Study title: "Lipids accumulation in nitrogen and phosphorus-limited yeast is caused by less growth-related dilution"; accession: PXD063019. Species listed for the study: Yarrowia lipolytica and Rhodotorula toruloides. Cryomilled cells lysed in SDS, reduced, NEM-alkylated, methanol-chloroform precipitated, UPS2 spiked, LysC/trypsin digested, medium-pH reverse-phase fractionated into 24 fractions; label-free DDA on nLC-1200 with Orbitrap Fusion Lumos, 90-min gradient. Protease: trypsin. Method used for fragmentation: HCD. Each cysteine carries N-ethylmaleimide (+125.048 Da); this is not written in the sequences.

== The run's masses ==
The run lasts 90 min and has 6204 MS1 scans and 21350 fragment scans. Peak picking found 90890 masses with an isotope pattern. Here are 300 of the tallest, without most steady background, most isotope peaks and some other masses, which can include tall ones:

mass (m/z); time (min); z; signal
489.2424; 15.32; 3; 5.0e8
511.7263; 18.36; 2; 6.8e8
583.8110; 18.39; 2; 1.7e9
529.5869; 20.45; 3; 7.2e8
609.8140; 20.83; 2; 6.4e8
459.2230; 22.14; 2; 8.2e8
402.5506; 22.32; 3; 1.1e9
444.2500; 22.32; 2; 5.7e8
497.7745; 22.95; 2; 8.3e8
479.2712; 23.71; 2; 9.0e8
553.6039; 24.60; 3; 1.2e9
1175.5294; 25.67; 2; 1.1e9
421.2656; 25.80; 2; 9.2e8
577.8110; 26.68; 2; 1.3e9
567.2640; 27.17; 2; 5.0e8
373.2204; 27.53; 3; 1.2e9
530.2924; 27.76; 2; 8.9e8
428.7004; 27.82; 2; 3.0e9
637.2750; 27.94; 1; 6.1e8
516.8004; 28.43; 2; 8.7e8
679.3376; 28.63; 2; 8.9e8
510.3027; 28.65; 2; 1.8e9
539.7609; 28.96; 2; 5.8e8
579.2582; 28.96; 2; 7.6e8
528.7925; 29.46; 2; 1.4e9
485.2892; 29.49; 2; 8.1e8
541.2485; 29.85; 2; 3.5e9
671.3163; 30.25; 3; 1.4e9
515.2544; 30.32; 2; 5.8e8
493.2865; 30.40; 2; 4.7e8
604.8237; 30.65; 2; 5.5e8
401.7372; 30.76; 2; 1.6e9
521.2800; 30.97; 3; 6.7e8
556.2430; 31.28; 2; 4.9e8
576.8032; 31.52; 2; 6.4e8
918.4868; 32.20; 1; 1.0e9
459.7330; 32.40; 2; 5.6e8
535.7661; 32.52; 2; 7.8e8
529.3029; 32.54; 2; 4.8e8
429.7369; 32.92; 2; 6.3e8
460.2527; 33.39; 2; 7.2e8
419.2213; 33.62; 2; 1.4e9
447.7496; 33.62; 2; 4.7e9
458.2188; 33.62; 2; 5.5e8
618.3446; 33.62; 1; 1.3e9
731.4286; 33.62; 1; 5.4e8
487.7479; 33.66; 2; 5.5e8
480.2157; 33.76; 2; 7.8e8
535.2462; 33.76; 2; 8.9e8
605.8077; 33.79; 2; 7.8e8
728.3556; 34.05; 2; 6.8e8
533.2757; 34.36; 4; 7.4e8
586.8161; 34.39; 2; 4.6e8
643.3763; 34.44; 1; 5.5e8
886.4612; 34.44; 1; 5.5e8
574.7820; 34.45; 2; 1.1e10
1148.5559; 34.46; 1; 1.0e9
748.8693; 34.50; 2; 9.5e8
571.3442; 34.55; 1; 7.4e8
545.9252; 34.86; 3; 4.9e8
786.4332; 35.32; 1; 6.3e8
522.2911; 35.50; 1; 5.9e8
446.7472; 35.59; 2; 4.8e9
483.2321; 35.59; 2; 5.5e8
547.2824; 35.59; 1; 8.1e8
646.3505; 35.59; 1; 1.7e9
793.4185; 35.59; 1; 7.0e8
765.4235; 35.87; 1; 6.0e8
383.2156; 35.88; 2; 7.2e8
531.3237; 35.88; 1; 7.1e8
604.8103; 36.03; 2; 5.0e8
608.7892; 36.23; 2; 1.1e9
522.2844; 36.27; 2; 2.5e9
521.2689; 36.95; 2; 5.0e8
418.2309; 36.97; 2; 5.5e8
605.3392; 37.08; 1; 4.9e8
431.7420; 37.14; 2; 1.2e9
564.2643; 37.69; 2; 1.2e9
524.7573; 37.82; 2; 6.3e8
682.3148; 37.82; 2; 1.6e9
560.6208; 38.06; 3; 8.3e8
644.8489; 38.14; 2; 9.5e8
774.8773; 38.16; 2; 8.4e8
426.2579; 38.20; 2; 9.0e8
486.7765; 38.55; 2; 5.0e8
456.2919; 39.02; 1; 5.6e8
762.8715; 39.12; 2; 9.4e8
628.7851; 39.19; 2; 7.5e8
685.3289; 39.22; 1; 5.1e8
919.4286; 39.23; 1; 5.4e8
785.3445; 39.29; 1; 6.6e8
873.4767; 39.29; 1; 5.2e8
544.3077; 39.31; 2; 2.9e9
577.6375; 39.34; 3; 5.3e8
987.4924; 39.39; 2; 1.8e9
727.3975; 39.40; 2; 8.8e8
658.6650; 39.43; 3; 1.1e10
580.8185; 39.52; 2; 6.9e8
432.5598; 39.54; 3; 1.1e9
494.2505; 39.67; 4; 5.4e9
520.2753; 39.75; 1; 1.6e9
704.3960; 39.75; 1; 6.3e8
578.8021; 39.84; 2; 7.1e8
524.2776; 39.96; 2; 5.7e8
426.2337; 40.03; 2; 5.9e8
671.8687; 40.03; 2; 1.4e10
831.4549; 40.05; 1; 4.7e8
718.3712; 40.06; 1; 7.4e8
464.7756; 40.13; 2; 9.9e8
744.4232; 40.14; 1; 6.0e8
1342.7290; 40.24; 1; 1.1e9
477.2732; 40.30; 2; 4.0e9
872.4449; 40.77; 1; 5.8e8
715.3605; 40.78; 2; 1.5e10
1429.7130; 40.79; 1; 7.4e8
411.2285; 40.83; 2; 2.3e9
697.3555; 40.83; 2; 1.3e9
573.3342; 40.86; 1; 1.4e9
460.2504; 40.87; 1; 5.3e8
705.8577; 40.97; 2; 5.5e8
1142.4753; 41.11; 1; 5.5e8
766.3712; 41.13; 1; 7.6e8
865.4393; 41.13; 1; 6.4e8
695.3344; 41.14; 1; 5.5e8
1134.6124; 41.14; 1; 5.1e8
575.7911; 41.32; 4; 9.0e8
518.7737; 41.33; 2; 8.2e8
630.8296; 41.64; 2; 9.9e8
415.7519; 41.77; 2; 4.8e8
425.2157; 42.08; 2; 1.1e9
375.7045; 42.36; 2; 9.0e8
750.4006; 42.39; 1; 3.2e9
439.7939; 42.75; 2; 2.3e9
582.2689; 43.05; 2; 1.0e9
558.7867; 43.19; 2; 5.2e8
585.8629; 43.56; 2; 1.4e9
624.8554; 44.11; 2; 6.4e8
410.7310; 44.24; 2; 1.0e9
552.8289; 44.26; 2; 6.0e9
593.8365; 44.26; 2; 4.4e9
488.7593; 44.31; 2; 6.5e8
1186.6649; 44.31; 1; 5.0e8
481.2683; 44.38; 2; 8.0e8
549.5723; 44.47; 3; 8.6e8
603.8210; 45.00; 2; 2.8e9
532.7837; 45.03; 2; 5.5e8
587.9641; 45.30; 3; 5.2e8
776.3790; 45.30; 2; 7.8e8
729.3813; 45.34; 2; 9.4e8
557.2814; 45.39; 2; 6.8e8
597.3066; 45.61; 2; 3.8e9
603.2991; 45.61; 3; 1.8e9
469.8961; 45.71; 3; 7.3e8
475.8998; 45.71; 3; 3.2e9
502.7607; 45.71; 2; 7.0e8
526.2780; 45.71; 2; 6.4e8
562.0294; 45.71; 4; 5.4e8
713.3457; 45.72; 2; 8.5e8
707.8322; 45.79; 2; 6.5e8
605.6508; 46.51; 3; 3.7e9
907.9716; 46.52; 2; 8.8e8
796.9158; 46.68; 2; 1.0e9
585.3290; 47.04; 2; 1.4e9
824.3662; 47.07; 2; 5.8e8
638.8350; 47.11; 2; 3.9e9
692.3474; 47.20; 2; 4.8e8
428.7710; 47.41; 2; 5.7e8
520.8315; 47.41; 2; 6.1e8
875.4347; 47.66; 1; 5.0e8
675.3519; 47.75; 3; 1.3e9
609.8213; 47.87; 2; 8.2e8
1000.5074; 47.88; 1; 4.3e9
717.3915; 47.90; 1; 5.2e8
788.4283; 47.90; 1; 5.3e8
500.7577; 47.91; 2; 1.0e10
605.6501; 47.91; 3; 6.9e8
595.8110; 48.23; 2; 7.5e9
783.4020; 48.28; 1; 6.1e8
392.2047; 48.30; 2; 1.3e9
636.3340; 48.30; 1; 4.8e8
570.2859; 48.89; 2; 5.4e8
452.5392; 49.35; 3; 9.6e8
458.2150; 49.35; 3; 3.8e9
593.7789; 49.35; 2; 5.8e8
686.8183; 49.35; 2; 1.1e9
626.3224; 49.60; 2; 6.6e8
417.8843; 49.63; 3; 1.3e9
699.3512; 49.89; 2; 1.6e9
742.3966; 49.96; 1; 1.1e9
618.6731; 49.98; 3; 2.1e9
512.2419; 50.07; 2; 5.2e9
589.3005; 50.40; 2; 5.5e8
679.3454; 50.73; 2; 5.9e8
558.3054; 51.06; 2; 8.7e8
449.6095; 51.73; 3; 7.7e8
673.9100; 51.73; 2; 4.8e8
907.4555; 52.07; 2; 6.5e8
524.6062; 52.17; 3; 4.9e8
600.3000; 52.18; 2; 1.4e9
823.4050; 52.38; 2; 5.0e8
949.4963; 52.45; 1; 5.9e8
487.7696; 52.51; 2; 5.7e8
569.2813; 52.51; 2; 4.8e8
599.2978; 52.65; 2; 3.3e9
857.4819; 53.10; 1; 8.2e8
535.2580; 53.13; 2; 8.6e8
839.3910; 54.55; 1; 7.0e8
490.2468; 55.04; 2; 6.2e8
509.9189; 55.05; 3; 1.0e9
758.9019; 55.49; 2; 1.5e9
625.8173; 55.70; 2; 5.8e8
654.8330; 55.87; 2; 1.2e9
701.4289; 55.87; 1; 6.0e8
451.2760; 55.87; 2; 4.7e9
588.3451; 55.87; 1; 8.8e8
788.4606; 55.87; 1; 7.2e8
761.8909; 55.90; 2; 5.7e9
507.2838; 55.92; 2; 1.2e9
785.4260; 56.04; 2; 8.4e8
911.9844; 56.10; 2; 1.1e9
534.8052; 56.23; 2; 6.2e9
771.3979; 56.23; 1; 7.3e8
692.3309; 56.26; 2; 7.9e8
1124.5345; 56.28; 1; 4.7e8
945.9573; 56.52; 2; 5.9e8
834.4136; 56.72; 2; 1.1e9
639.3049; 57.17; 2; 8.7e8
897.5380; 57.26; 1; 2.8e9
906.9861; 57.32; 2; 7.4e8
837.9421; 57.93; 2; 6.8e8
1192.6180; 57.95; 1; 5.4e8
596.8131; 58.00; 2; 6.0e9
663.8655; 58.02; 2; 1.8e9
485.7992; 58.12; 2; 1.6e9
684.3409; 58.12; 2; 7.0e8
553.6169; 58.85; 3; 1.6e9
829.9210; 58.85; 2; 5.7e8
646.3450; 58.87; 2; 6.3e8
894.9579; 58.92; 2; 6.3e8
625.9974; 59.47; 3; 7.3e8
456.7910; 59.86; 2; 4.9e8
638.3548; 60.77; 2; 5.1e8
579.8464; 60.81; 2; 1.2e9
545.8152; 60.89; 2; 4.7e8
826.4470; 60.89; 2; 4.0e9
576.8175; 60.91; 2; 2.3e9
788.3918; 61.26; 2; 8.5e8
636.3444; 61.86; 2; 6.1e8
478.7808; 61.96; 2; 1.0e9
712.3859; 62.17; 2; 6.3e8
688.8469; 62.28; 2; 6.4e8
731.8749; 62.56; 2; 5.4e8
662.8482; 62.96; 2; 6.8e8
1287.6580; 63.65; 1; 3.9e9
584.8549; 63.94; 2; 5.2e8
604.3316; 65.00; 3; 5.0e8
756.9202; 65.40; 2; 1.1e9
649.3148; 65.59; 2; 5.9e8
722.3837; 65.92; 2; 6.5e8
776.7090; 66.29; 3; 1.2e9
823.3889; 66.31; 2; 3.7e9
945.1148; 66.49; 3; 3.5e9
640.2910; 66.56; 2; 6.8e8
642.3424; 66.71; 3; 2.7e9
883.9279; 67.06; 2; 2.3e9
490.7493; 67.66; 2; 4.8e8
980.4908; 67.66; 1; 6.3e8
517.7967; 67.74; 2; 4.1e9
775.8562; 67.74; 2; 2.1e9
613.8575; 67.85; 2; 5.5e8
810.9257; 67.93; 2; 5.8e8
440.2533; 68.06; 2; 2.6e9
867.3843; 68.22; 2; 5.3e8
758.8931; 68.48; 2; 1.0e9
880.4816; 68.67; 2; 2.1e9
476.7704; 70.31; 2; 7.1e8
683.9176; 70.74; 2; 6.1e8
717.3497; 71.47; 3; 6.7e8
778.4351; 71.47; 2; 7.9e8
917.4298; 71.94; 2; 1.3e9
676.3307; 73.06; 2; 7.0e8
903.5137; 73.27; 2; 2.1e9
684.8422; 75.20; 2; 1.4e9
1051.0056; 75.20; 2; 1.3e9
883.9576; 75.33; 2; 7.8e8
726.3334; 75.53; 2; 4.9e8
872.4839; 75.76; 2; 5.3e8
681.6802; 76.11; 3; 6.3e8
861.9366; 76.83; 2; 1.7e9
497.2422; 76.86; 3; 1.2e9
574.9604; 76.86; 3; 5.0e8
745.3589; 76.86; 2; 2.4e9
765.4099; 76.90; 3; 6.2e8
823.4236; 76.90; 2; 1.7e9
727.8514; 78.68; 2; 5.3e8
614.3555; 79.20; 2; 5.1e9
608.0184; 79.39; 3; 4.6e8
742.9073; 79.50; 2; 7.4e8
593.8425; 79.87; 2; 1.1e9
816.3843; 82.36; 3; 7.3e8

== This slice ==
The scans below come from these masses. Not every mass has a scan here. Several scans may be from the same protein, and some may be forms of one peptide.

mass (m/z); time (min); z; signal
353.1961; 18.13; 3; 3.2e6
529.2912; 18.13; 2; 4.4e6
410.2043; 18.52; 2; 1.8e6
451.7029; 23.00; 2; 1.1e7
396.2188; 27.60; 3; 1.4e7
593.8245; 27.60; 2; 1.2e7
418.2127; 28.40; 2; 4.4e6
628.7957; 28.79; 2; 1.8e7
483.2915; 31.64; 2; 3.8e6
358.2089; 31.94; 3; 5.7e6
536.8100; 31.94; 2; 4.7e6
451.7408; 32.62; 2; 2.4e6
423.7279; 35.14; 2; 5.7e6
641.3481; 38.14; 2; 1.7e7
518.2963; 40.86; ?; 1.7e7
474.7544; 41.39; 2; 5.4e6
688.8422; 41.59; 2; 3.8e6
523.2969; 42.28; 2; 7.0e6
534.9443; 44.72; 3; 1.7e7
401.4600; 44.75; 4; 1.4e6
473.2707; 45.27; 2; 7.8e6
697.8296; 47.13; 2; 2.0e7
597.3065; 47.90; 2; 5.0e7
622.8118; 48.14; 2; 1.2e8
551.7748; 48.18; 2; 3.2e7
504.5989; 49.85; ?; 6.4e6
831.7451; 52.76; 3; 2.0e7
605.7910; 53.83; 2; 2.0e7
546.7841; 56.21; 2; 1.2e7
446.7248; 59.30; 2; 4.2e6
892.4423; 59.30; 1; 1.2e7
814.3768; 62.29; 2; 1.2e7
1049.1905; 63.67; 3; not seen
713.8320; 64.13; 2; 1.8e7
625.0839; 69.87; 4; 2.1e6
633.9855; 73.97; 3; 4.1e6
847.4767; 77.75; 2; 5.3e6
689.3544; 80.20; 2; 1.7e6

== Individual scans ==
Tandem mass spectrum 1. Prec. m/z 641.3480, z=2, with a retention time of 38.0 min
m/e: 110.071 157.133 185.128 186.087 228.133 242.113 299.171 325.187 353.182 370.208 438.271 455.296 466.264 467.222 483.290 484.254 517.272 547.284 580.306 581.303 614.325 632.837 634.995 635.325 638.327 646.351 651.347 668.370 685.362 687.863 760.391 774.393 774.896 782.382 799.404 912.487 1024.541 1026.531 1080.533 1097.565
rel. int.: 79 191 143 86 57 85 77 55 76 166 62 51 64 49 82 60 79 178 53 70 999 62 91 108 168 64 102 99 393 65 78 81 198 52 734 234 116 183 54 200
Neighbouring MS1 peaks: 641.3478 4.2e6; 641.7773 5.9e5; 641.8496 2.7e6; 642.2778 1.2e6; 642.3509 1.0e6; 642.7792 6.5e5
Interpretation: AIANLNAPPSASR (99%)
Source protein: BY PROTMAP: gi|472584962|gb|EMS22537.1| Bestrophin/UPF0187 family protein [Rhodosporidium toruloides NP11] gi|647400902|emb|CDR46757.1| RHTO0S13e01112g1_1 [Rhodosporidium toruloides] (FGENESH: predicted gene_16.104, A0A0K3CR88)
Fragment assignments:
614.33,y6
799.40,y8
685.36,y7
912.49,y9
1097.57,y11
157.13,a2
1026.53,y10
370.21,b4
185.13,b2
651.35,b7-NH3
668.37,b7
186.09,int. AN
483.29,b5
517.27,y5
299.17,int. IAN
353.18,b4-NH3
466.26,b5-NH3
632.84,parent-NH3²⁺
228.13,int. NL
1080.53,y11-NH3
580.31,b6-NH3
782.38,y8-NH3
455.30,a5

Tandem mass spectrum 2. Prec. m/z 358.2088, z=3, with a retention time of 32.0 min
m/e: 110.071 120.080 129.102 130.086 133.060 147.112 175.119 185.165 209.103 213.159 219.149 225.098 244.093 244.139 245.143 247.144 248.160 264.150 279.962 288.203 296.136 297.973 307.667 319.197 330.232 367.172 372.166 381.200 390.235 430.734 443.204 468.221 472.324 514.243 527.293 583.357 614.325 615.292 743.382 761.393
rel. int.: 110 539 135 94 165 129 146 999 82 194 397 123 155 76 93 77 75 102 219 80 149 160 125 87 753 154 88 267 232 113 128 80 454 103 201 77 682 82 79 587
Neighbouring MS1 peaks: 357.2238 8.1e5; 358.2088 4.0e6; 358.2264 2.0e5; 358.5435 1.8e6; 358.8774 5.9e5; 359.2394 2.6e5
Interpretation: VIVFSHAATK (99%)
Source protein: FGENESH: predicted gene_2.711 protein (FGENESH: predicted gene_2.711, A0A0K3CER0)
Fragment assignments:
185.17,a2
614.33,y6
761.39,y7
120.08,immonium F
219.15,int. VF-CO
381.20,y7²⁺
390.24,y4
527.29,y5
213.16,b2
367.17,int. SHAA
296.14,int. SHA
129.10,y1-H2O
147.11,y1
443.20,int. FSHA
307.67,y6²⁺
225.10,int. SH
430.73,y8²⁺
110.07,immonium H
264.15,y5²⁺
130.09,y1-NH3
372.17,int. FSH
319.20,y3
209.10,int. HA
743.38,y7-H2O
247.14,int. VF
248.16,y2

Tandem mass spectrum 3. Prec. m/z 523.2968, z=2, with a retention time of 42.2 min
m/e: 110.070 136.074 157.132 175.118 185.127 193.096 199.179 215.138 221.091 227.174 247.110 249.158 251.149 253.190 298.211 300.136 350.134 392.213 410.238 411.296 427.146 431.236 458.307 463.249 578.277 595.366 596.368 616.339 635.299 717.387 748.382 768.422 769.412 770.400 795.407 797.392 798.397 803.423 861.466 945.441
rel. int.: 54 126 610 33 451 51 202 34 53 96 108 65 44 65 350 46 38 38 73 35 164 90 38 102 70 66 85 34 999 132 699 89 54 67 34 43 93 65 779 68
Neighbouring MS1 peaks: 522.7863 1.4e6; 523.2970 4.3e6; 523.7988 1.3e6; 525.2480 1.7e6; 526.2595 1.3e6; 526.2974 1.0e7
Interpretation: AILIGDASTGK (99%)
Source protein: Small rab GTPase Rab7a (FGENESH: predicted gene_6.158, A0A0K3CFT7)
Fragment assignments:
635.30,y7
861.47,y9
748.38,y8
157.13,a2
185.13,b2
298.21,b3
199.18,int. IL-CO
463.25,y5
227.17,int. IL
431.24,y9²⁺
578.28,y6
392.21,y4
411.30,b4

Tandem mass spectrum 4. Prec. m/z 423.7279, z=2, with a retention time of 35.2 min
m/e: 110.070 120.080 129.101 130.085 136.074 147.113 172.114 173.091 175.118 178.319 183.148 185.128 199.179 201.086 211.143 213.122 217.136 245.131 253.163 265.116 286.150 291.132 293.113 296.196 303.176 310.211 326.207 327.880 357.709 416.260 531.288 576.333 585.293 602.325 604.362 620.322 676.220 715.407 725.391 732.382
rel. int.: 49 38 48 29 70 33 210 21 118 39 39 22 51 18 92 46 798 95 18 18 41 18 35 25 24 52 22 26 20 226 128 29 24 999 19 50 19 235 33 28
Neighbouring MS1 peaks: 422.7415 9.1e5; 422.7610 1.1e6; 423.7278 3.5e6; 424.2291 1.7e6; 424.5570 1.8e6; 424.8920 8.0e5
Interpretation: MIADLQR (98%)
Source protein: BY PROTMAP: gi|472588648|gb|EMS26120.1| DUF1752 family protein [Rhodosporidium toruloides NP11] gi|647396437|emb|CDR38637.1| RHTO0S03e11628g1_1 [Rhodosporidium toruloides] (FGENESH: predicted gene_17.64, A0A0K3CS61)
Fragment assignments:
602.33,y5
217.14,a2
715.41,y6
416.26,y3
531.29,y4
175.12,y1
245.13,b2
286.15,y2-NH3
585.29,y5-NH3
303.18,y2
185.13,int. IA

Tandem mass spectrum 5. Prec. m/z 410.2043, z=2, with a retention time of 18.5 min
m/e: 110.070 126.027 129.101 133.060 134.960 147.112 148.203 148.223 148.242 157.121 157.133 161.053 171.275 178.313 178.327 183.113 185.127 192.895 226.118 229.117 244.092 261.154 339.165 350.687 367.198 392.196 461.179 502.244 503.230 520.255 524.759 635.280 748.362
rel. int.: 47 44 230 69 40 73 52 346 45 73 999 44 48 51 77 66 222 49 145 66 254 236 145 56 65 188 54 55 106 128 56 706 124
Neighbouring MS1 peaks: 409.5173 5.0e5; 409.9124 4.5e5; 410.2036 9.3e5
Interpretation: ALDQMNK (99%)
Source protein: Uncharacterized protein (FGENESH: predicted gene_5.224, A0A0K3CD47)
Fragment assignments:
157.13,a2
635.28,y5
244.09,int. DQ
261.15,y2
129.10,y1-H2O
185.13,b2
392.20,y3
520.26,y4
748.36,y6
503.23,y4-NH3
147.11,y1
229.12,int. LD
502.24,y4-H2O

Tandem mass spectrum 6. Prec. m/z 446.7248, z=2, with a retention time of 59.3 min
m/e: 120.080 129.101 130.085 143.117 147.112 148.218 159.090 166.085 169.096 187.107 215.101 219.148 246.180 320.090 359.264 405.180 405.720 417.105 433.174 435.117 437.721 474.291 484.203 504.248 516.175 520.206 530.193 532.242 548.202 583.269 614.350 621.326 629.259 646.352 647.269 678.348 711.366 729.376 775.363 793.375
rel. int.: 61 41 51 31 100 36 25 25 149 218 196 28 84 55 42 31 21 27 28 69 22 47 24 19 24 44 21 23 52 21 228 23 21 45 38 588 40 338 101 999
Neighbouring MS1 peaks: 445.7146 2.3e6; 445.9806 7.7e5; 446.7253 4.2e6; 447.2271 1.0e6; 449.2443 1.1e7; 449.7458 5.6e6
Interpretation: VDGM(+15.99)DIVK (99%)
Source protein: Peptidyl-prolyl cis-trans isomerase (Rt10032_c02g0744, A0A511K8Q7)
Fragment assignments:
793.38,y7
678.35,y6
729.38,y7-CH4SO
614.35,y6-CH4SO
187.11,a2
215.10,b2
775.36,y7-H2O
147.11,y1
246.18,y2
435.12,int. DGM(+15.99)D
320.09,int. DGM(+15.99)
130.09,y1-NH3
474.29,y4
359.26,y3
129.10,y1-H2O
647.27,b6
433.17,int. GM(+15.99)DI
516.18,b5-H2O
621.33,y5
437.72,parent-H2O²⁺
583.27,b6-CH4SO
629.26,b6-H2O

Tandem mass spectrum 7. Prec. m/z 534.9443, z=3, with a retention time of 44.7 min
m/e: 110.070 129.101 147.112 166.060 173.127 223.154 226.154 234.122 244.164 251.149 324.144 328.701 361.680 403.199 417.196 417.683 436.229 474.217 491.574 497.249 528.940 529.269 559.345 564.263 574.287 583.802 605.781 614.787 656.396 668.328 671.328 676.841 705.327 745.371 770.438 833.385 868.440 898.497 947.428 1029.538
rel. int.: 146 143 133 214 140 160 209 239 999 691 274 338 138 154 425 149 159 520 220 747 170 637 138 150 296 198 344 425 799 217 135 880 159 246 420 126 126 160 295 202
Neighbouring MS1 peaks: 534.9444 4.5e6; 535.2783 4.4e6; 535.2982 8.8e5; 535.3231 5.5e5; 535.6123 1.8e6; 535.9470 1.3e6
Interpretation: LHWHMQNPTTLPK (99%)
Source protein: Uncharacterized protein (FGENESH: predicted gene_5.224, A0A0K3CD47)
Fragment assignments:
244.16,y2
676.84,y11²⁺
656.40,y6
497.25,y12³⁺
251.15,b2
529.27,parent-NH3³⁺
474.22,b7²⁺
417.20,b6²⁺
614.79,b10-H2O²⁺
770.44,y7
328.70,y6²⁺
574.29,b4
947.43,b7
324.14,int. HW
745.37,y12²⁺
668.33,y11-NH3²⁺
226.15,y2-H2O
1029.54,y9
583.80,y10²⁺
528.94,parent-H2O³⁺
898.50,y8
223.15,a2
705.33,b5
564.26,b9-H2O²⁺
110.07,immonium H
129.10,y1-H2O
559.35,y5
671.33,b11-H2O²⁺
147.11,y1
833.39,b6

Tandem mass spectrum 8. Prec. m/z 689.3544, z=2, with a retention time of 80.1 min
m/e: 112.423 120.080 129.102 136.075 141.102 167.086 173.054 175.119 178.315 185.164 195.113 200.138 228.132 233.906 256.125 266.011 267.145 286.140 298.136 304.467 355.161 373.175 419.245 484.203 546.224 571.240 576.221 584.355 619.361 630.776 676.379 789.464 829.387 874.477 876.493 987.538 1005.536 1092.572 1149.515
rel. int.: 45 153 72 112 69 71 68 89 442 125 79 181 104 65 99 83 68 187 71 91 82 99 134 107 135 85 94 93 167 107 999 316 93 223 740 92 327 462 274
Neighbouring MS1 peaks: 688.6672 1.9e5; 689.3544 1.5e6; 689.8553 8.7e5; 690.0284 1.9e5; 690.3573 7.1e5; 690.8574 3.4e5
Interpretation: GDLSESLGSLMLR (99%)
Source protein: BY PROTMAP: gi|472584523|gb|EMS22109.1| Rho guanyl-nucleotide exchange factor [Rhodosporidium toruloides NP11] gi|647399370|emb|CDR43995.1| RHTO0S08e09098g1_1 [Rhodosporidium toruloides] (FGENESH: predicted gene_5.619, A0A0K3CE55)
Fragment assignments:
676.38,y6
876.49,y8
1092.57,y10
1005.54,y9
789.46,y7
286.14,b3
619.36,y5
419.25,y3
484.20,b5-H2O
373.18,b4
987.54,y9-H2O
175.12,y1
571.24,b6-H2O
355.16,b4-H2O
173.05,b2

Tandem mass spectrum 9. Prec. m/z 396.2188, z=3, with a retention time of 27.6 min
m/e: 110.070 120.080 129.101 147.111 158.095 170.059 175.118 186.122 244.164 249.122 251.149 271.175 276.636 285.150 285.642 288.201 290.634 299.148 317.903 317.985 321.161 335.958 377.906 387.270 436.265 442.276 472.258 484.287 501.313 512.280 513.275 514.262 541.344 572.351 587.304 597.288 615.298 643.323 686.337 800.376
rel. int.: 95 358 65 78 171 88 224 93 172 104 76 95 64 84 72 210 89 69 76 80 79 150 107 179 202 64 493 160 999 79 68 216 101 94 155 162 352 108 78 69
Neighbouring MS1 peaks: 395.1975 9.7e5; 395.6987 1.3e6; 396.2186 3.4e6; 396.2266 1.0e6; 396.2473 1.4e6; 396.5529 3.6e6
Interpretation: SVEGLEANVLR (90%)
Source protein: 60S ribosomal protein L13 (B0I71DRAFT_130799, A0A1H6PI28, Yarrowia lipolytica)
Fragment assignments:
501.31,y4
615.30,b6
175.12,y1
288.20,y2
387.27,y3
158.10,y1-NH3
597.29,b6-H2O
484.29,y4-NH3
587.30,a6
271.18,y2-NH3
572.35,y5
686.34,b7
800.38,b8

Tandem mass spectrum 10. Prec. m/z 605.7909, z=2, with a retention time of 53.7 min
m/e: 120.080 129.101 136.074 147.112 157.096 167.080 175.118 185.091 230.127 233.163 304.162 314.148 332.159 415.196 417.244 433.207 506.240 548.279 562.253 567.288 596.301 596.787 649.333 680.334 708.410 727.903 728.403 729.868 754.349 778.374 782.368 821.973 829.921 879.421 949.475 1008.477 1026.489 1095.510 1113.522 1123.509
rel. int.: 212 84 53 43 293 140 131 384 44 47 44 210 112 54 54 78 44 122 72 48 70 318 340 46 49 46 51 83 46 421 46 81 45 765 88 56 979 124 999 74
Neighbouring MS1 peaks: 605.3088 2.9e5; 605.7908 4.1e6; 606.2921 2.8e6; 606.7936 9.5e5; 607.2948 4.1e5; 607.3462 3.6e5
Interpretation: PSFTETMLER (99%)
Source protein: Transcription regulator PAB1642 (Rt10032_c02g1196, A0A511KA25)
Fragment assignments:
1113.52,y9
1026.49,y8
879.42,y7
778.37,y6
185.09,b2
649.33,y5
596.79,parent-H2O²⁺
157.10,a2
120.08,immonium F
314.15,b3-H2O
167.08,b2-H2O
175.12,y1
1095.51,y9-H2O
548.28,y4
332.16,b3
433.21,b4
562.25,b5
1008.48,y8-H2O
417.24,y3
415.20,b4-H2O
304.16,y2

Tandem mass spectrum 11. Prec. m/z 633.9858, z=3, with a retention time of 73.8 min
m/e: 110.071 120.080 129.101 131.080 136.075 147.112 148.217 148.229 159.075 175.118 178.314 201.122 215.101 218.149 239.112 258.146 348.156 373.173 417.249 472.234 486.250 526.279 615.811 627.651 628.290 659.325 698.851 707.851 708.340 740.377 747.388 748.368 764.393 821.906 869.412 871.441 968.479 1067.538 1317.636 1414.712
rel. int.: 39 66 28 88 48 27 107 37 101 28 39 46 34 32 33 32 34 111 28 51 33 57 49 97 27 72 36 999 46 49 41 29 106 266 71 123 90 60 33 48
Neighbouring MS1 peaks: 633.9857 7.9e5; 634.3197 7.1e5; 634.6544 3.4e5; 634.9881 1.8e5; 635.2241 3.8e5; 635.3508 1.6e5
Interpretation: SAVDIPSYVVEHADELR (99%)
Source protein: Glycosyltransferase family 17 protein (AAT19DRAFT_15336, A0A2T0A6Y4)
Fragment assignments:
707.85,y12²⁺
821.91,y14²⁺
871.44,y15²⁺
373.17,b4
764.39,y13²⁺
159.08,b2
968.48,y8
131.08,a2
659.33,y11²⁺
869.41,y7
1067.54,y9
740.38,y6
615.81,y10²⁺
136.08,immonium Y
1414.71,y12
110.07,immonium H
698.85,y12-H2O²⁺
215.10,int. VD
348.16,int. PSY
1317.64,y11
486.25,b5
258.15,b3
417.25,y3
175.12,y1

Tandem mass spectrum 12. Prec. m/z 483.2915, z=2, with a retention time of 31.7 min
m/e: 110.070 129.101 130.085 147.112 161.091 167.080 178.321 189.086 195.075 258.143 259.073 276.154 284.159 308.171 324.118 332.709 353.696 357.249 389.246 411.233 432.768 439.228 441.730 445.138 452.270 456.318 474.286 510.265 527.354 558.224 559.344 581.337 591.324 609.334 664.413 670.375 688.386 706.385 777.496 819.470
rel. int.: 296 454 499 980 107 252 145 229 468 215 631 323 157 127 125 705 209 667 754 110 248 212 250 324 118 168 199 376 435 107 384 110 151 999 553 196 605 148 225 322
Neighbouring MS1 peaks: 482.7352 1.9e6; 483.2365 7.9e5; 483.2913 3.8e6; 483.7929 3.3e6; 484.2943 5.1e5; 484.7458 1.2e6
Interpretation: TSLHAVPIK (99%)
Source protein: Phospholipid/glycerol acyltransferase domain-containing protein (FGENESH: predicted gene_1.50, A0A0K3C3P0)
Fragment assignments:
609.33,b6
147.11,y1
332.71,y6²⁺
357.25,y3
664.41,y6
130.09,y1-NH3
129.10,y1-H2O
527.35,y5
510.27,b5
819.47,b8
110.07,immonium H
432.77,y8²⁺
189.09,b2
777.50,y7
439.23,b4
353.70,b7²⁺
474.29,parent-H2O²⁺
456.32,y4
284.16,b3-H2O
591.32,b6-H2O
706.39,b7
308.17,int. HAV
581.34,a6
411.23,a4
161.09,a2

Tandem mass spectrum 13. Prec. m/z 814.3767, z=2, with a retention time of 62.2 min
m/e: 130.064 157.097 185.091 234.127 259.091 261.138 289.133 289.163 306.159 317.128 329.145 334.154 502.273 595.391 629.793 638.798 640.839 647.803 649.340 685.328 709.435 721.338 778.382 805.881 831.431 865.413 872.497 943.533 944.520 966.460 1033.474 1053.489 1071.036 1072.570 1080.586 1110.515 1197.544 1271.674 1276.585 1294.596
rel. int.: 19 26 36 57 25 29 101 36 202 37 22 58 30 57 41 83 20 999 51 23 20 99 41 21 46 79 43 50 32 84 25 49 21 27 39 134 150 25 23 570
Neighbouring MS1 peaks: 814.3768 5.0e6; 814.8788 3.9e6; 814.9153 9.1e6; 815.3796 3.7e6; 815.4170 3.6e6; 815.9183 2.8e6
Interpretation: WFPSGSTSEFNVGGR (99%)
Source protein: RHTO0S14e03048g1_1 (RHTO0S_14e03048g, A0A061BBS7)
Fragment assignments:
647.80,y13²⁺
1294.60,y13
306.16,a2
1197.54,y12
1110.52,y11
721.34,y14²⁺
966.46,y9
638.80,y13-H2O²⁺
865.41,y8
334.15,b2
649.34,y6
1053.49,y10
778.38,y7
289.16,y3
185.09,int. PS
502.27,y5
157.10,int. VG
1276.59,y13-H2O
329.15,int. PSGS
Probably mixed in: EEVAQQLGIQEAWK [z=2] - b2 259.09, y7 831.43, y8 944.52, y9 1072.57, y11 1271.67

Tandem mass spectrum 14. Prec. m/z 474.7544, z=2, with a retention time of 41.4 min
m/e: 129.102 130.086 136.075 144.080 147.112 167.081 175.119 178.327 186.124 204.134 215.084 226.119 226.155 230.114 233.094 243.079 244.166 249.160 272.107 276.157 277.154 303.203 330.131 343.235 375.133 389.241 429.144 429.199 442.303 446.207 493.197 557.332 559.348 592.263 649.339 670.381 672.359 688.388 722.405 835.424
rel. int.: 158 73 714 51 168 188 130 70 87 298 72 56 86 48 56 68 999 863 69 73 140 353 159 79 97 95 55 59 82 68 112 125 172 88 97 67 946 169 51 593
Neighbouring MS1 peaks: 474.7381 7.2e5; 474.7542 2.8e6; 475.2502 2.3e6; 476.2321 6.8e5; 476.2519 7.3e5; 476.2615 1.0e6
Interpretation: LYDDVVPK (99%)
Source protein: Peptidyl-prolyl cis-trans isomerase (Rt10032_c02g0744, A0A511K8Q7)
Fragment assignments:
244.17,y2
672.36,y6
249.16,a2
136.08,immonium Y
835.42,y7
147.11,y1
330.13,int. DDV
129.10,y1-H2O
277.15,b2
557.33,y5
493.20,int. YDDV
226.16,y2-H2O
442.30,y4
343.24,y3
130.09,y1-NH3
429.20,int. DDVV

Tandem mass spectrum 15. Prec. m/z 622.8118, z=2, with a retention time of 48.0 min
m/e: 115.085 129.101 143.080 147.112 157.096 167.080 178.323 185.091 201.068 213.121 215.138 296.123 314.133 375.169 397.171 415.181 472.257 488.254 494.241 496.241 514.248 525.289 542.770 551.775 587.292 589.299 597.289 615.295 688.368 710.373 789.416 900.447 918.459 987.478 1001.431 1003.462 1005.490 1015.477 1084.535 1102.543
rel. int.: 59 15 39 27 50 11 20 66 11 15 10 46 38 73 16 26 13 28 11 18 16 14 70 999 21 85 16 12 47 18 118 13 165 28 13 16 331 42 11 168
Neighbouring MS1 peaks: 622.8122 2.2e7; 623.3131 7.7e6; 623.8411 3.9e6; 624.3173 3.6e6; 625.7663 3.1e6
Interpretation: AAPSETVTLCK (99%)
Source protein: FGENESH: predicted gene_3.250 protein (FGENESH: predicted gene_3.250, A0A0K3CAN3)
Fragment assignments:
551.78,y9²⁺
1005.49,y8
1102.54,y9
918.46,y7
789.42,y6
589.30,y4
375.17,y2
542.77,y9-H2O²⁺
185.09,int. PS
115.09,a2
157.10,int. PS-CO
688.37,y5
296.12,int. PSE-H2O
143.08,b2
314.13,int. PSE
987.48,y8-H2O
488.25,y3
147.11,y1
415.18,int. PSET
587.29,y10²⁺
514.25,int. PSETV
129.10,y1-H2O
900.45,y7-H2O
615.30,int. PSETVT
1084.54,y9-H2O
167.08,int. PS-H2O
494.24,y8-H2O²⁺
215.14,int. TL

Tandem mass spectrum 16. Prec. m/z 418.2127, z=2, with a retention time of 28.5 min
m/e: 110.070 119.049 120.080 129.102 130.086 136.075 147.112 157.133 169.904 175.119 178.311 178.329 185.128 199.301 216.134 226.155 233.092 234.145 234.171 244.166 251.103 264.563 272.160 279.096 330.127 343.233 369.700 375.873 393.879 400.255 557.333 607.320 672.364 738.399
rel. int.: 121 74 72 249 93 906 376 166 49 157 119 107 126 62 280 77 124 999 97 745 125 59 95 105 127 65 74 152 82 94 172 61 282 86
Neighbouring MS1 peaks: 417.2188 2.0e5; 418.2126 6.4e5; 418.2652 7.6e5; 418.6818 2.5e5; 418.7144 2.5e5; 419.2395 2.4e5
Compared with scan 14, the neutral mass is about 113.08 Da lighter. Recurring here: scan 14's y1, y2, y3, y5 and y6.
Interpretation: YDDVVPK (99%)
Source protein: Peptidyl-prolyl cis-trans isomerase (Rt10032_c02g0744, A0A511K8Q7)
Fragment assignments:
136.08,immonium Y
244.17,y2
147.11,y1
672.36,y6
129.10,y1-H2O
557.33,y5
330.13,int. DDV
251.10,a2
279.10,b2
130.09,y1-NH3
226.16,y2-H2O
343.23,y3

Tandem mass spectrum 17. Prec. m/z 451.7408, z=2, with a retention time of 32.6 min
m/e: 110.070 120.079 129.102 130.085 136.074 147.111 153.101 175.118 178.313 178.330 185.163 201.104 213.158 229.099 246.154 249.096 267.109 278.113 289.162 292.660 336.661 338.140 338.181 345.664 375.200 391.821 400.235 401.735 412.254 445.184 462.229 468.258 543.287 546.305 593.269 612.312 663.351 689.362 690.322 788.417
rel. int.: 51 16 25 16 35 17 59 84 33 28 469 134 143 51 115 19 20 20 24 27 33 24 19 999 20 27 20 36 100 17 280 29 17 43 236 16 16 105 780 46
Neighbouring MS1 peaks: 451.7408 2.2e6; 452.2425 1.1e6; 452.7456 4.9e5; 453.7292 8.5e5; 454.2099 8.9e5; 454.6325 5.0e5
Interpretation: VLPMSEAR (99%)
Source protein: BY PROTMAP: gi|472585976|gb|EMS23518.1| NADPH:quinone reductase Zn-dependent oxidoreductase [Rhodosporidium toruloides NP11] gi|647395625|emb|CDR37196.1| RHTO0S02e11848g1_1 [Rhodosporidium toruloides] (FGENESH: predicted gene_5.171, A0A0K3CDY3)
Fragment assignments:
345.66,y6²⁺
690.32,y6
185.16,a2
462.23,y4
593.27,y5
213.16,b2
201.10,int. PM-CO
246.15,y2
175.12,y1
229.10,int. PM
336.66,y6-H2O²⁺
375.20,y3

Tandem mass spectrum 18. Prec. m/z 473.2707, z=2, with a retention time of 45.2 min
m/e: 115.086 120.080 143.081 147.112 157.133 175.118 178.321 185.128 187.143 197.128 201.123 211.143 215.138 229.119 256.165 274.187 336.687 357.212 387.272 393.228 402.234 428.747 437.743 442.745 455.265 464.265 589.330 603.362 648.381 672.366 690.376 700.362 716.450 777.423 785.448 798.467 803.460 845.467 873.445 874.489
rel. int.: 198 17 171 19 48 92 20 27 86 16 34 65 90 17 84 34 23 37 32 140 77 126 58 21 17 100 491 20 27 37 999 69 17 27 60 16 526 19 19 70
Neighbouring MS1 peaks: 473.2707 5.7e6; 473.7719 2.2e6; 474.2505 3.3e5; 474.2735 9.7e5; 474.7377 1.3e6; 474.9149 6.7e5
Interpretation: AALTDSLVR (99%)
Source protein: Cysteine proteinase 1, mitochondrial (AAT19DRAFT_14607, A0A2T0A8B8)
Fragment assignments:
690.38,y6
803.46,y7
589.33,y5
115.09,a2
143.08,b2
393.23,y7-H2O²⁺
428.75,y8-H2O²⁺
464.27,parent-H2O²⁺
175.12,y1
215.14,int. LT
187.14,int. LT-CO
256.17,b3
402.23,y7²⁺
874.49,y8
785.45,y7-H2O
157.13,int. AL-CO
357.21,b4
274.19,y2
201.12,int. SL
387.27,y3
185.13,int. AL
336.69,y6-H2O²⁺
197.13,int. LT-H2O

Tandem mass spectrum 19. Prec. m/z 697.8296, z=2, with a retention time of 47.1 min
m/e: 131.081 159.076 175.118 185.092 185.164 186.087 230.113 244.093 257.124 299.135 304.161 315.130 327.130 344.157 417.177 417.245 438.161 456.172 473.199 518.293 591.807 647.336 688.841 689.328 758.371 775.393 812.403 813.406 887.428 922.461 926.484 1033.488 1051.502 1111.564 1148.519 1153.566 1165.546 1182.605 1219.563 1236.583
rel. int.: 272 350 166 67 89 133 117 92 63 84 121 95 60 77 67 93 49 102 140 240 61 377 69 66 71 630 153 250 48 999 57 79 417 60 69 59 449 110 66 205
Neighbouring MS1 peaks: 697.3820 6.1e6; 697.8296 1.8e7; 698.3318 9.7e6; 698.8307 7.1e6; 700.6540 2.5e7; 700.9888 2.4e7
Interpretation: SAANEFQETLER (99%)
Source protein: BY PROTMAP: gi|472583042|gb|EMS20704.1| transcriptional activator SPT7 [Rhodosporidium toruloides NP11] gi|647396623|emb|CDR39062.1| RHTO0S04e00430g1_1 [Rhodosporidium toruloides] (FGENESH: predicted gene_9.338, A0A0K3CPL5)
Fragment assignments:
922.46,y7
775.39,y6
1165.55,y9
1051.50,y8
647.34,y5
159.08,b2
131.08,a2
518.29,y4
1236.58,y10
175.12,y1
473.20,b5
186.09,int. AN
304.16,y2
230.11,b3
456.17,b5-NH3
315.13,int. ANE
417.25,y3
244.09,int. NE
1033.49,y8-H2O
344.16,b4
758.37,y6-NH3
1148.52,y9-NH3
1219.56,y10-NH3
257.12,int. AAN
327.13,b4-NH3

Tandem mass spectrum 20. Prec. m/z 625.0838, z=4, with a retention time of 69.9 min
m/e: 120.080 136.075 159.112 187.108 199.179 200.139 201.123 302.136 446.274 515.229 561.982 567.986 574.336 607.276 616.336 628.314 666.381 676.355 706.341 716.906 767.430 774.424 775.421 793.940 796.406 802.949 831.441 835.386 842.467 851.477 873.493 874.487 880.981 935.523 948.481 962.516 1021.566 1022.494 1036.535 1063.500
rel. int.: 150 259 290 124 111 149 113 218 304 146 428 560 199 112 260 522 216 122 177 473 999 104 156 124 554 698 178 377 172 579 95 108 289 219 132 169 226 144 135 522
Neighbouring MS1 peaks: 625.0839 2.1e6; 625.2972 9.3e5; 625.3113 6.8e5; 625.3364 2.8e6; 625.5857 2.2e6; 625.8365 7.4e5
Interpretation: TEFHLPAPATTLRPEVYQAISR (99%)
Source protein: Uncharacterized protein (FGENESH: predicted gene_5.224, A0A0K3CD47)
Fragment assignments:
767.43,y13²⁺
802.95,y14²⁺
851.48,y15²⁺
567.99,y15³⁺
796.41,b7
628.31,b5
716.91,y12²⁺
446.27,y4
880.98,b16²⁺
136.08,immonium Y
935.52,y17²⁺
666.38,y11²⁺
574.34,y5
831.44,b15²⁺
842.47,y15-H2O²⁺
962.52,b17²⁺
120.08,immonium F
515.23,b4
948.48,y8-NH3
793.94,y14-H2O²⁺
201.12,int. IS
Probably mixed in: SVDIEVDMWR [z=2] - b2 187.11, b3 302.14, y4 607.28, y5 706.34, y6 835.39, y8 1063.50

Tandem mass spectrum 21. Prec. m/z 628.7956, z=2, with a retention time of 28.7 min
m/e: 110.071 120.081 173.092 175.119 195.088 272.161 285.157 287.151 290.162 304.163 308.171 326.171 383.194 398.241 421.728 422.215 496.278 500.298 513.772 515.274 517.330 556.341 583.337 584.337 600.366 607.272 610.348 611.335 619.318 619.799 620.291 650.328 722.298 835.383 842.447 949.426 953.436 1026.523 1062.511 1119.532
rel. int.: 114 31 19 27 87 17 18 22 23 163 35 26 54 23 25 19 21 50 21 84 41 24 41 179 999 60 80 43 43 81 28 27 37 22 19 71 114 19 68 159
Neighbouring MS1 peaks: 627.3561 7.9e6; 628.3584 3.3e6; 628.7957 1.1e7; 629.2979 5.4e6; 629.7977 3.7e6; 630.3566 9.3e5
Interpretation: HGLNLDTSDER (99%)
Source protein: Uncharacterized protein (FGENESH: predicted gene_5.224, A0A0K3CD47)
Fragment assignments:
304.16,y2
1119.53,y10
110.07,immonium H
953.44,b9
195.09,b2
619.80,parent-H2O²⁺
949.43,y8
1062.51,y9
607.27,y5
722.30,y6
308.17,b3
620.29,parent-NH3²⁺
650.33,b6
175.12,y1
290.16,b3-H2O
398.24,int. GLNL
835.38,y7
422.22,b4
285.16,int. GLN

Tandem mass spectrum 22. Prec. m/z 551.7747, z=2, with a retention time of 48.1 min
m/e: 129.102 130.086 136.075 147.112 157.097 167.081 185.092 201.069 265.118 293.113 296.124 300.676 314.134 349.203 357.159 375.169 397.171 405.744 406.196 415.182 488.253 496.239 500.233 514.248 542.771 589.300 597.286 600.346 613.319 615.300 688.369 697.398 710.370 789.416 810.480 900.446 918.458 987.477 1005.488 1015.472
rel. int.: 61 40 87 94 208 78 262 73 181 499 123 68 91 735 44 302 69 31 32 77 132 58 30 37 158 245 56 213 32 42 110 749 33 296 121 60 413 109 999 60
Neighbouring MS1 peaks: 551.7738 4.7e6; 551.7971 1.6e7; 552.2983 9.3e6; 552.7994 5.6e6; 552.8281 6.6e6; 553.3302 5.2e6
Compared with scan 15, the neutral mass is about 142.07 Da lighter. Shared peaks include that scan's y1, y2, y3, y4, y5, y6, y7 and y8.
Interpretation: PSETVTLCK (99%)
Source protein: FGENESH: predicted gene_3.250 protein (FGENESH: predicted gene_3.250, A0A0K3CAN3)
Fragment assignments:
1005.49,y8
918.46,y7
375.17,y2
789.42,y6
185.09,b2
589.30,y4
157.10,a2
542.77,parent-H2O²⁺
488.25,y3
296.12,b3-H2O
688.37,y5
987.48,y8-H2O
147.11,y1
314.13,b3
167.08,b2-H2O
415.18,b4
397.17,b4-H2O
129.10,y1-H2O
900.45,y7-H2O
496.24,b5-H2O
597.29,b6-H2O
357.16,y2-H2O
615.30,b6
130.09,y1-NH3
514.25,b5
710.37,b7-H2O

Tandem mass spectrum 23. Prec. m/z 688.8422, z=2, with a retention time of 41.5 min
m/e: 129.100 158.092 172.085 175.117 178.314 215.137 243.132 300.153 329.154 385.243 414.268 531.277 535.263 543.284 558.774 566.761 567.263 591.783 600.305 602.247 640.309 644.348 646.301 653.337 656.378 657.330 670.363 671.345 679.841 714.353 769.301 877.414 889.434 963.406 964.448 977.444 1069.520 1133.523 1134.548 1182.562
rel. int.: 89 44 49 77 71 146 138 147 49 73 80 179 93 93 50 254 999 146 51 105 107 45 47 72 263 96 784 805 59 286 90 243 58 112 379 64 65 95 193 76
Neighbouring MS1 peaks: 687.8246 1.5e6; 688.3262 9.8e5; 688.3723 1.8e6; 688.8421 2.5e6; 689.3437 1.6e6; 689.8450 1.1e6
Interpretation: LEGLSYGGGPPSSR (99%)
Source protein: Long-chain acyl-CoA synthetase (Rt10032_c07g3139, A0A511KFH9)
Fragment assignments:
964.45,y10
714.35,y8
877.41,y9
1134.55,y12
300.15,b3
215.14,a2
243.13,b2
640.31,y7-NH3
657.33,y7
543.28,y5
175.12,y1
679.84,parent-H2O²⁺
600.31,y6
558.77,y12-H2O²⁺
158.09,y1-NH3

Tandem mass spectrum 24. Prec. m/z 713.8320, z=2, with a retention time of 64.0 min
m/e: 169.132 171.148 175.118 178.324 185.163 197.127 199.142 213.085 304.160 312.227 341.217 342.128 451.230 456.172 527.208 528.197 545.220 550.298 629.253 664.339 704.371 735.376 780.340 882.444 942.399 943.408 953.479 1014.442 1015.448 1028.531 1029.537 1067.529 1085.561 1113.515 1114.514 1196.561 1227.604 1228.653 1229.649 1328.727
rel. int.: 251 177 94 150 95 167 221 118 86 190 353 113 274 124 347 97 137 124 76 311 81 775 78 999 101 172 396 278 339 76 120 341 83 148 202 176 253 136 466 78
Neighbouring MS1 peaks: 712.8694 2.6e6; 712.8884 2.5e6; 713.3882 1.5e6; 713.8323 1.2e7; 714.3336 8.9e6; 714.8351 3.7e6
Interpretation: ETENAFANVFER (99%)
Source protein: BY PROTMAP: gi|342320342|gb|EGU12283.1| EXS family protein/ERD1/XPR1/SYG1 family protein [Rhodotorula glutinis ATCC 204091] (FGENESH: predicted gene_18.33, A0A0K3CW07)
Fragment assignments:
882.44,y7
735.38,y6
953.48,y8
527.21,b5-H2O
1067.53,y9
664.34,y5
451.23,y3
1196.56,y10
545.22,b5
456.17,b4-H2O
550.30,y4
213.09,b2-H2O
342.13,b3-H2O
528.20,b5-NH3
175.12,y1
304.16,y2

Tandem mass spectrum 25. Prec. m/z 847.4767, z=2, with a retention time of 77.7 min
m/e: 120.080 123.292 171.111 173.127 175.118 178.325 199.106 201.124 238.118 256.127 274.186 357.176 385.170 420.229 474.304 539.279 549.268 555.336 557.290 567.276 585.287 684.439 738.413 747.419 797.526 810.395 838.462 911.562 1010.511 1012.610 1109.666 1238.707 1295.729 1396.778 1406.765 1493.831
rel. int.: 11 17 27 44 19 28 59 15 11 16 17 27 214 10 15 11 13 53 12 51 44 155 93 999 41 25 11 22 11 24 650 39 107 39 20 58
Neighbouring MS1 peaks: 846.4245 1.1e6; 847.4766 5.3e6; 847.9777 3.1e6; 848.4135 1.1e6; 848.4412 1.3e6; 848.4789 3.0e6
Interpretation: SLPTGEPTNLPLSLVR (99%)
Source protein: BY PROTMAP: gi|472584962|gb|EMS22537.1| Bestrophin/UPF0187 family protein [Rhodosporidium toruloides NP11] gi|647400902|emb|CDR46757.1| RHTO0S13e01112g1_1 [Rhodosporidium toruloides] (FGENESH: predicted gene_16.104, A0A0K3CR88)
Fragment assignments:
747.42,y14²⁺
1109.67,y10
385.17,int. PTGE
684.44,y6
1295.73,y12
738.41,y14-H2O²⁺
199.11,int. PT
1493.83,y14
555.34,y10²⁺
567.28,b6-H2O
585.29,b6
173.13,a2
797.53,y7
1238.71,y11
1396.78,y13
171.11,int. PT-CO
1012.61,y9
911.56,y8
175.12,y1
274.19,y2
256.13,int. PTG
474.30,y4
201.12,b2
557.29,a6
838.46,parent-H2O²⁺
238.12,int. PTG-H2O
1010.51,b10

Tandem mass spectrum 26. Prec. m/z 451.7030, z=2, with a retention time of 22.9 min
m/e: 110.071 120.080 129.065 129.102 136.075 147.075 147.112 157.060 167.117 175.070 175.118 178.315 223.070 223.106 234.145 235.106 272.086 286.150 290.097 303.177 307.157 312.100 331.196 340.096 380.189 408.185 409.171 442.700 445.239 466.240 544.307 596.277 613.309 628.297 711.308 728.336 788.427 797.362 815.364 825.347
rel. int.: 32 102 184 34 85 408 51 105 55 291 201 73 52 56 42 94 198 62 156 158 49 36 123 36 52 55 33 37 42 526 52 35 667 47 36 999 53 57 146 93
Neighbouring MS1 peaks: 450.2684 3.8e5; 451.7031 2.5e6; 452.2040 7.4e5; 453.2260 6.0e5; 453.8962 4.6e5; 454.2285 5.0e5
Interpretation: SSDFYQR (99%)
Source protein: RHTO0S20e00958g1_1 (RHTO0S_20e00958g, A0A061BFN2)
Fragment assignments:
728.34,y5
613.31,y4
466.24,y3
147.08,a2
175.07,b2
175.12,y1
272.09,b3-H2O
303.18,y2
290.10,b3
815.36,y6
157.06,b2-H2O
120.08,immonium F
136.08,immonium Y
286.15,y2-NH3
797.36,y6-H2O
408.19,y6²⁺
307.16,y4²⁺
442.70,parent-H2O²⁺
711.31,y5-NH3
596.28,y4-NH3

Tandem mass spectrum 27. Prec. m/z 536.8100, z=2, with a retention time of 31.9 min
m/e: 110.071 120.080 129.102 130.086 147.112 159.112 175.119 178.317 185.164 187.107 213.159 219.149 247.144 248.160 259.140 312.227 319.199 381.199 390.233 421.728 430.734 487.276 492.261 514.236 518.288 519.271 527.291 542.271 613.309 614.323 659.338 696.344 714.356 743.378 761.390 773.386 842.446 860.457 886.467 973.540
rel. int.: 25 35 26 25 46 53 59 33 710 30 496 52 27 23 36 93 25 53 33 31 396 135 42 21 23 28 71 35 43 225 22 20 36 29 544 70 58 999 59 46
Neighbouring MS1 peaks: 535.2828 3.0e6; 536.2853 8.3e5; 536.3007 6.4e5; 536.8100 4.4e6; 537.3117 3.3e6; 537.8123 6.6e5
The same neutral mass as scan 2, in a different charge state and at about the same time. The peaks in common include scan 2's y2, y3, y4, y5, y6, y7, y7²⁺ and y8²⁺.
Interpretation: VIVFSHAATK (99%)
Source protein: FGENESH: predicted gene_2.711 protein (FGENESH: predicted gene_2.711, A0A0K3CER0)
Fragment assignments:
860.46,y8
185.16,a2
761.39,y7
213.16,b2
430.73,y8²⁺
614.32,y6
487.28,y9²⁺
312.23,b3
527.29,y5
842.45,y8-H2O
381.20,y7²⁺
219.15,int. VF-CO
147.11,y1
973.54,y9
120.08,immonium F
390.23,y4
421.73,y8-H2O²⁺
743.38,y7-H2O
247.14,int. VF
129.10,y1-H2O
130.09,y1-NH3
319.20,y3
110.07,immonium H
248.16,y2

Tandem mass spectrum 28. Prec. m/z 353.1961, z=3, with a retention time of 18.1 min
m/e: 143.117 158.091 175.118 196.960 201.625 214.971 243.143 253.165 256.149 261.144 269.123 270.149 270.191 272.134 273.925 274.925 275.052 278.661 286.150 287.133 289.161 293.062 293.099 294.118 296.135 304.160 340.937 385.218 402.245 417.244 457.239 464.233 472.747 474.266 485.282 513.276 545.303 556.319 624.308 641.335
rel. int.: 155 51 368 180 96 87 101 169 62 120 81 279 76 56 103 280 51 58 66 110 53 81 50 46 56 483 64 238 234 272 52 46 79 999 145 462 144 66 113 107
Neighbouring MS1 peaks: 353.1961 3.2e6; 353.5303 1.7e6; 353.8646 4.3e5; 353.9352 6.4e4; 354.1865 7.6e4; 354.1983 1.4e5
Interpretation: LRDQAGLER (99%)
Source protein: BY PROTMAP: gi|472584962|gb|EMS22537.1| Bestrophin/UPF0187 family protein [Rhodosporidium toruloides NP11] gi|647400902|emb|CDR46757.1| RHTO0S13e01112g1_1 [Rhodosporidium toruloides] (FGENESH: predicted gene_16.104, A0A0K3CR88)
Fragment assignments:
474.27,y4
304.16,y2
513.28,b4
175.12,y1
417.24,y3
385.22,b3
253.17,b2-NH3
485.28,a4
545.30,y5
624.31,b6-NH3
287.13,y2-NH3
641.34,b6
472.75,y8²⁺
270.19,b2
286.15,y2-H2O
272.13,int. RD
457.24,y4-NH3
158.09,y1-NH3
464.23,y8-NH3²⁺

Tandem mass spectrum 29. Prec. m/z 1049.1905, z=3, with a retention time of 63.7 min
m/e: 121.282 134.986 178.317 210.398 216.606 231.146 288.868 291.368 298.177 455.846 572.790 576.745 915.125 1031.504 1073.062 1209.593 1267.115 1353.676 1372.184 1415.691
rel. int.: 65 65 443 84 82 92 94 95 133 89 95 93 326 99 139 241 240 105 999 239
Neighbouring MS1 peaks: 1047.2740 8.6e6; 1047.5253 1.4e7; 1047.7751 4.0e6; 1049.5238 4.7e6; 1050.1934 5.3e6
Interpretation: TTLSPIDGSEVVQRPYPTSNAELDATVER (60%)
Source protein: Succinate semialdehyde dehydrogenase (AAT19DRAFT_16836, A0A2T0A4G9), if the peptide is right
Fragment assignments:
1372.18,b26²⁺
1209.59,y22²⁺
1267.12,y23²⁺
1415.69,y26²⁺
1073.06,y19²⁺
298.18,b3-H2O

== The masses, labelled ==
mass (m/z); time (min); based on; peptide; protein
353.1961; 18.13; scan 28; LRDQAGLER; BY PROTMAP: gi|472584962|gb|EMS22537.1| Bestrophin/UPF0187 family protein [Rhodosporidium toruloides NP11] gi|647400902|emb|CDR46757.1| RHTO0S13e01112g1_1 [Rhodosporidium toruloides] (A0A0K3CR88)
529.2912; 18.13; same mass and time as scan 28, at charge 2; LRDQAGLER; BY PROTMAP: gi|472584962|gb|EMS22537.1| Bestrophin/UPF0187 family protein [Rhodosporidium toruloides NP11] gi|647400902|emb|CDR46757.1| RHTO0S13e01112g1_1 [Rhodosporidium toruloides] (A0A0K3CR88)
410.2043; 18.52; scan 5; ALDQMNK; Uncharacterized protein (A0A0K3CD47)
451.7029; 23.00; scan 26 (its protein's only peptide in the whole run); SSDFYQR; RHTO0S20e00958g1_1 (A0A061BFN2) (rests on one peptide)
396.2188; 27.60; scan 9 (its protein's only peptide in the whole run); SVEGLEANVLR; 60S ribosomal protein L13 (A0A1H6PI28) (rests on one peptide)
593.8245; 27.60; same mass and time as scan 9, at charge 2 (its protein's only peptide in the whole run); SVEGLEANVLR; 60S ribosomal protein L13 (A0A1H6PI28) (rests on one peptide)
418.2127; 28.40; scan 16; YDDVVPK; Peptidyl-prolyl cis-trans isomerase (A0A511K8Q7)
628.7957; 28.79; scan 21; HGLNLDTSDER; Uncharacterized protein (A0A0K3CD47)
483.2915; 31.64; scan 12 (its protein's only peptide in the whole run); TSLHAVPIK; Phospholipid/glycerol acyltransferase domain-containing protein (A0A0K3C3P0) (rests on one peptide)
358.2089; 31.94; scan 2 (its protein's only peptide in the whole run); VIVFSHAATK; FGENESH: predicted gene_2.711 protein (A0A0K3CER0) (rests on one peptide)
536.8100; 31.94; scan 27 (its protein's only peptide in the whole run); VIVFSHAATK; FGENESH: predicted gene_2.711 protein (A0A0K3CER0) (rests on one peptide)
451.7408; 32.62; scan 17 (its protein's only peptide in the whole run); VLPMSEAR; BY PROTMAP: gi|472585976|gb|EMS23518.1| NADPH:quinone reductase Zn-dependent oxidoreductase [Rhodosporidium toruloides NP11] gi|647395625|emb|CDR37196.1| RHTO0S02e11848g1_1 [Rhodosporidium toruloides] (A0A0K3CDY3) (rests on one peptide)
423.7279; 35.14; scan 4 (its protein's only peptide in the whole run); MIADLQR; BY PROTMAP: gi|472588648|gb|EMS26120.1| DUF1752 family protein [Rhodosporidium toruloides NP11] gi|647396437|emb|CDR38637.1| RHTO0S03e11628g1_1 [Rhodosporidium toruloides] (A0A0K3CS61) (rests on one peptide)
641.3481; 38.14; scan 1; AIANLNAPPSASR; BY PROTMAP: gi|472584962|gb|EMS22537.1| Bestrophin/UPF0187 family protein [Rhodosporidium toruloides NP11] gi|647400902|emb|CDR46757.1| RHTO0S13e01112g1_1 [Rhodosporidium toruloides] (A0A0K3CR88)
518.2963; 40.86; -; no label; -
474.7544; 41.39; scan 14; LYDDVVPK; Peptidyl-prolyl cis-trans isomerase (A0A511K8Q7)
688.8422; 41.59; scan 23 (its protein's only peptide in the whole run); LEGLSYGGGPPSSR; Long-chain acyl-CoA synthetase (A0A511KFH9) (rests on one peptide)
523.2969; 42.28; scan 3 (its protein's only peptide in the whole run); AILIGDASTGK; Small rab GTPase Rab7a (A0A0K3CFT7) (rests on one peptide)
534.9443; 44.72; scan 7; LHWHMQNPTTLPK; Uncharacterized protein (A0A0K3CD47)
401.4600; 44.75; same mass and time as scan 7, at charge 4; LHWHMQNPTTLPK; Uncharacterized protein (A0A0K3CD47)
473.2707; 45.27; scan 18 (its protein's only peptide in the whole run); AALTDSLVR; Cysteine proteinase 1, mitochondrial (A0A2T0A8B8) (rests on one peptide)
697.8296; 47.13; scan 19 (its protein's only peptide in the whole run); SAANEFQETLER; BY PROTMAP: gi|472583042|gb|EMS20704.1| transcriptional activator SPT7 [Rhodosporidium toruloides NP11] gi|647396623|emb|CDR39062.1| RHTO0S04e00430g1_1 [Rhodosporidium toruloides] (A0A0K3CPL5) (rests on one peptide)
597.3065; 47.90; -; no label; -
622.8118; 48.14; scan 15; AAPSETVTLCK; FGENESH: predicted gene_3.250 protein (A0A0K3CAN3)
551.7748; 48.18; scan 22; PSETVTLCK; FGENESH: predicted gene_3.250 protein (A0A0K3CAN3)
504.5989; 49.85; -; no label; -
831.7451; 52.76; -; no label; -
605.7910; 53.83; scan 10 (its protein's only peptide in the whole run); PSFTETMLER; Transcription regulator PAB1642 (A0A511KA25) (rests on one peptide)
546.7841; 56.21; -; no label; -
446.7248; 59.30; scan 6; VDGM(+15.99)DIVK; Peptidyl-prolyl cis-trans isomerase (A0A511K8Q7)
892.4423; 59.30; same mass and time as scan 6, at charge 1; VDGM(+15.99)DIVK; Peptidyl-prolyl cis-trans isomerase (A0A511K8Q7)
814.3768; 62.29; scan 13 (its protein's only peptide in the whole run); WFPSGSTSEFNVGGR; RHTO0S14e03048g1_1 (A0A061BBS7) (rests on one peptide)
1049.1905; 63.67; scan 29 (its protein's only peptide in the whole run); TTLSPIDGSEVVQRPYPTSNAELDATVER (uncertain); Succinate semialdehyde dehydrogenase (A0A2T0A4G9), if the peptide is right (rests on one peptide)
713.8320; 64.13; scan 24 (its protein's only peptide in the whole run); ETENAFANVFER; BY PROTMAP: gi|342320342|gb|EGU12283.1| EXS family protein/ERD1/XPR1/SYG1 family protein [Rhodotorula glutinis ATCC 204091] (A0A0K3CW07) (rests on one peptide)
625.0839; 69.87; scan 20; TEFHLPAPATTLRPEVYQAISR; Uncharacterized protein (A0A0K3CD47)
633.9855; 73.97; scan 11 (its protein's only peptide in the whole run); SAVDIPSYVVEHADELR; Glycosyltransferase family 17 protein (A0A2T0A6Y4) (rests on one peptide)
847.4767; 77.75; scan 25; SLPTGEPTNLPLSLVR; BY PROTMAP: gi|472584962|gb|EMS22537.1| Bestrophin/UPF0187 family protein [Rhodosporidium toruloides NP11] gi|647400902|emb|CDR46757.1| RHTO0S13e01112g1_1 [Rhodosporidium toruloides] (A0A0K3CR88)
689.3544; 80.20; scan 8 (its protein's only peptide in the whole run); GDLSESLGSLMLR; BY PROTMAP: gi|472584523|gb|EMS22109.1| Rho guanyl-nucleotide exchange factor [Rhodosporidium toruloides NP11] gi|647399370|emb|CDR43995.1| RHTO0S08e09098g1_1 [Rhodosporidium toruloides] (A0A0K3CE55) (rests on one peptide)

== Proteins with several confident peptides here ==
- Scans 1, 25 and 28: 3 peptides of BY PROTMAP: gi|472584962|gb|EMS22537.1| Bestrophin/UPF0187 family protein [Rhodosporidium toruloides NP11] gi|647400902|emb|CDR46757.1| RHTO0S13e01112g1_1 [Rhodosporidium toruloides] (FGENESH: predicted gene_16.104, A0A0K3CR88). These scans cover residues 151-159, 205-217 and 222-237 of its 401 residues.
- Scans 5, 7, 20 and 21: 4 peptides of Uncharacterized protein (FGENESH: predicted gene_5.224, A0A0K3CD47). These scans cover residues 209-219, 236-242, 252-264 and 343-364 of its 858 residues.
- Scans 6, 14 and 16: 3 peptides of Peptidyl-prolyl cis-trans isomerase (Rt10032_c02g0744, A0A511K8Q7). These scans cover residues 36-43 and 145-152 of its 177 residues.
- Scans 15 and 22: 2 peptides of FGENESH: predicted gene_3.250 protein (FGENESH: predicted gene_3.250, A0A0K3CAN3). These scans cover residues 25-35 of its 466 residues.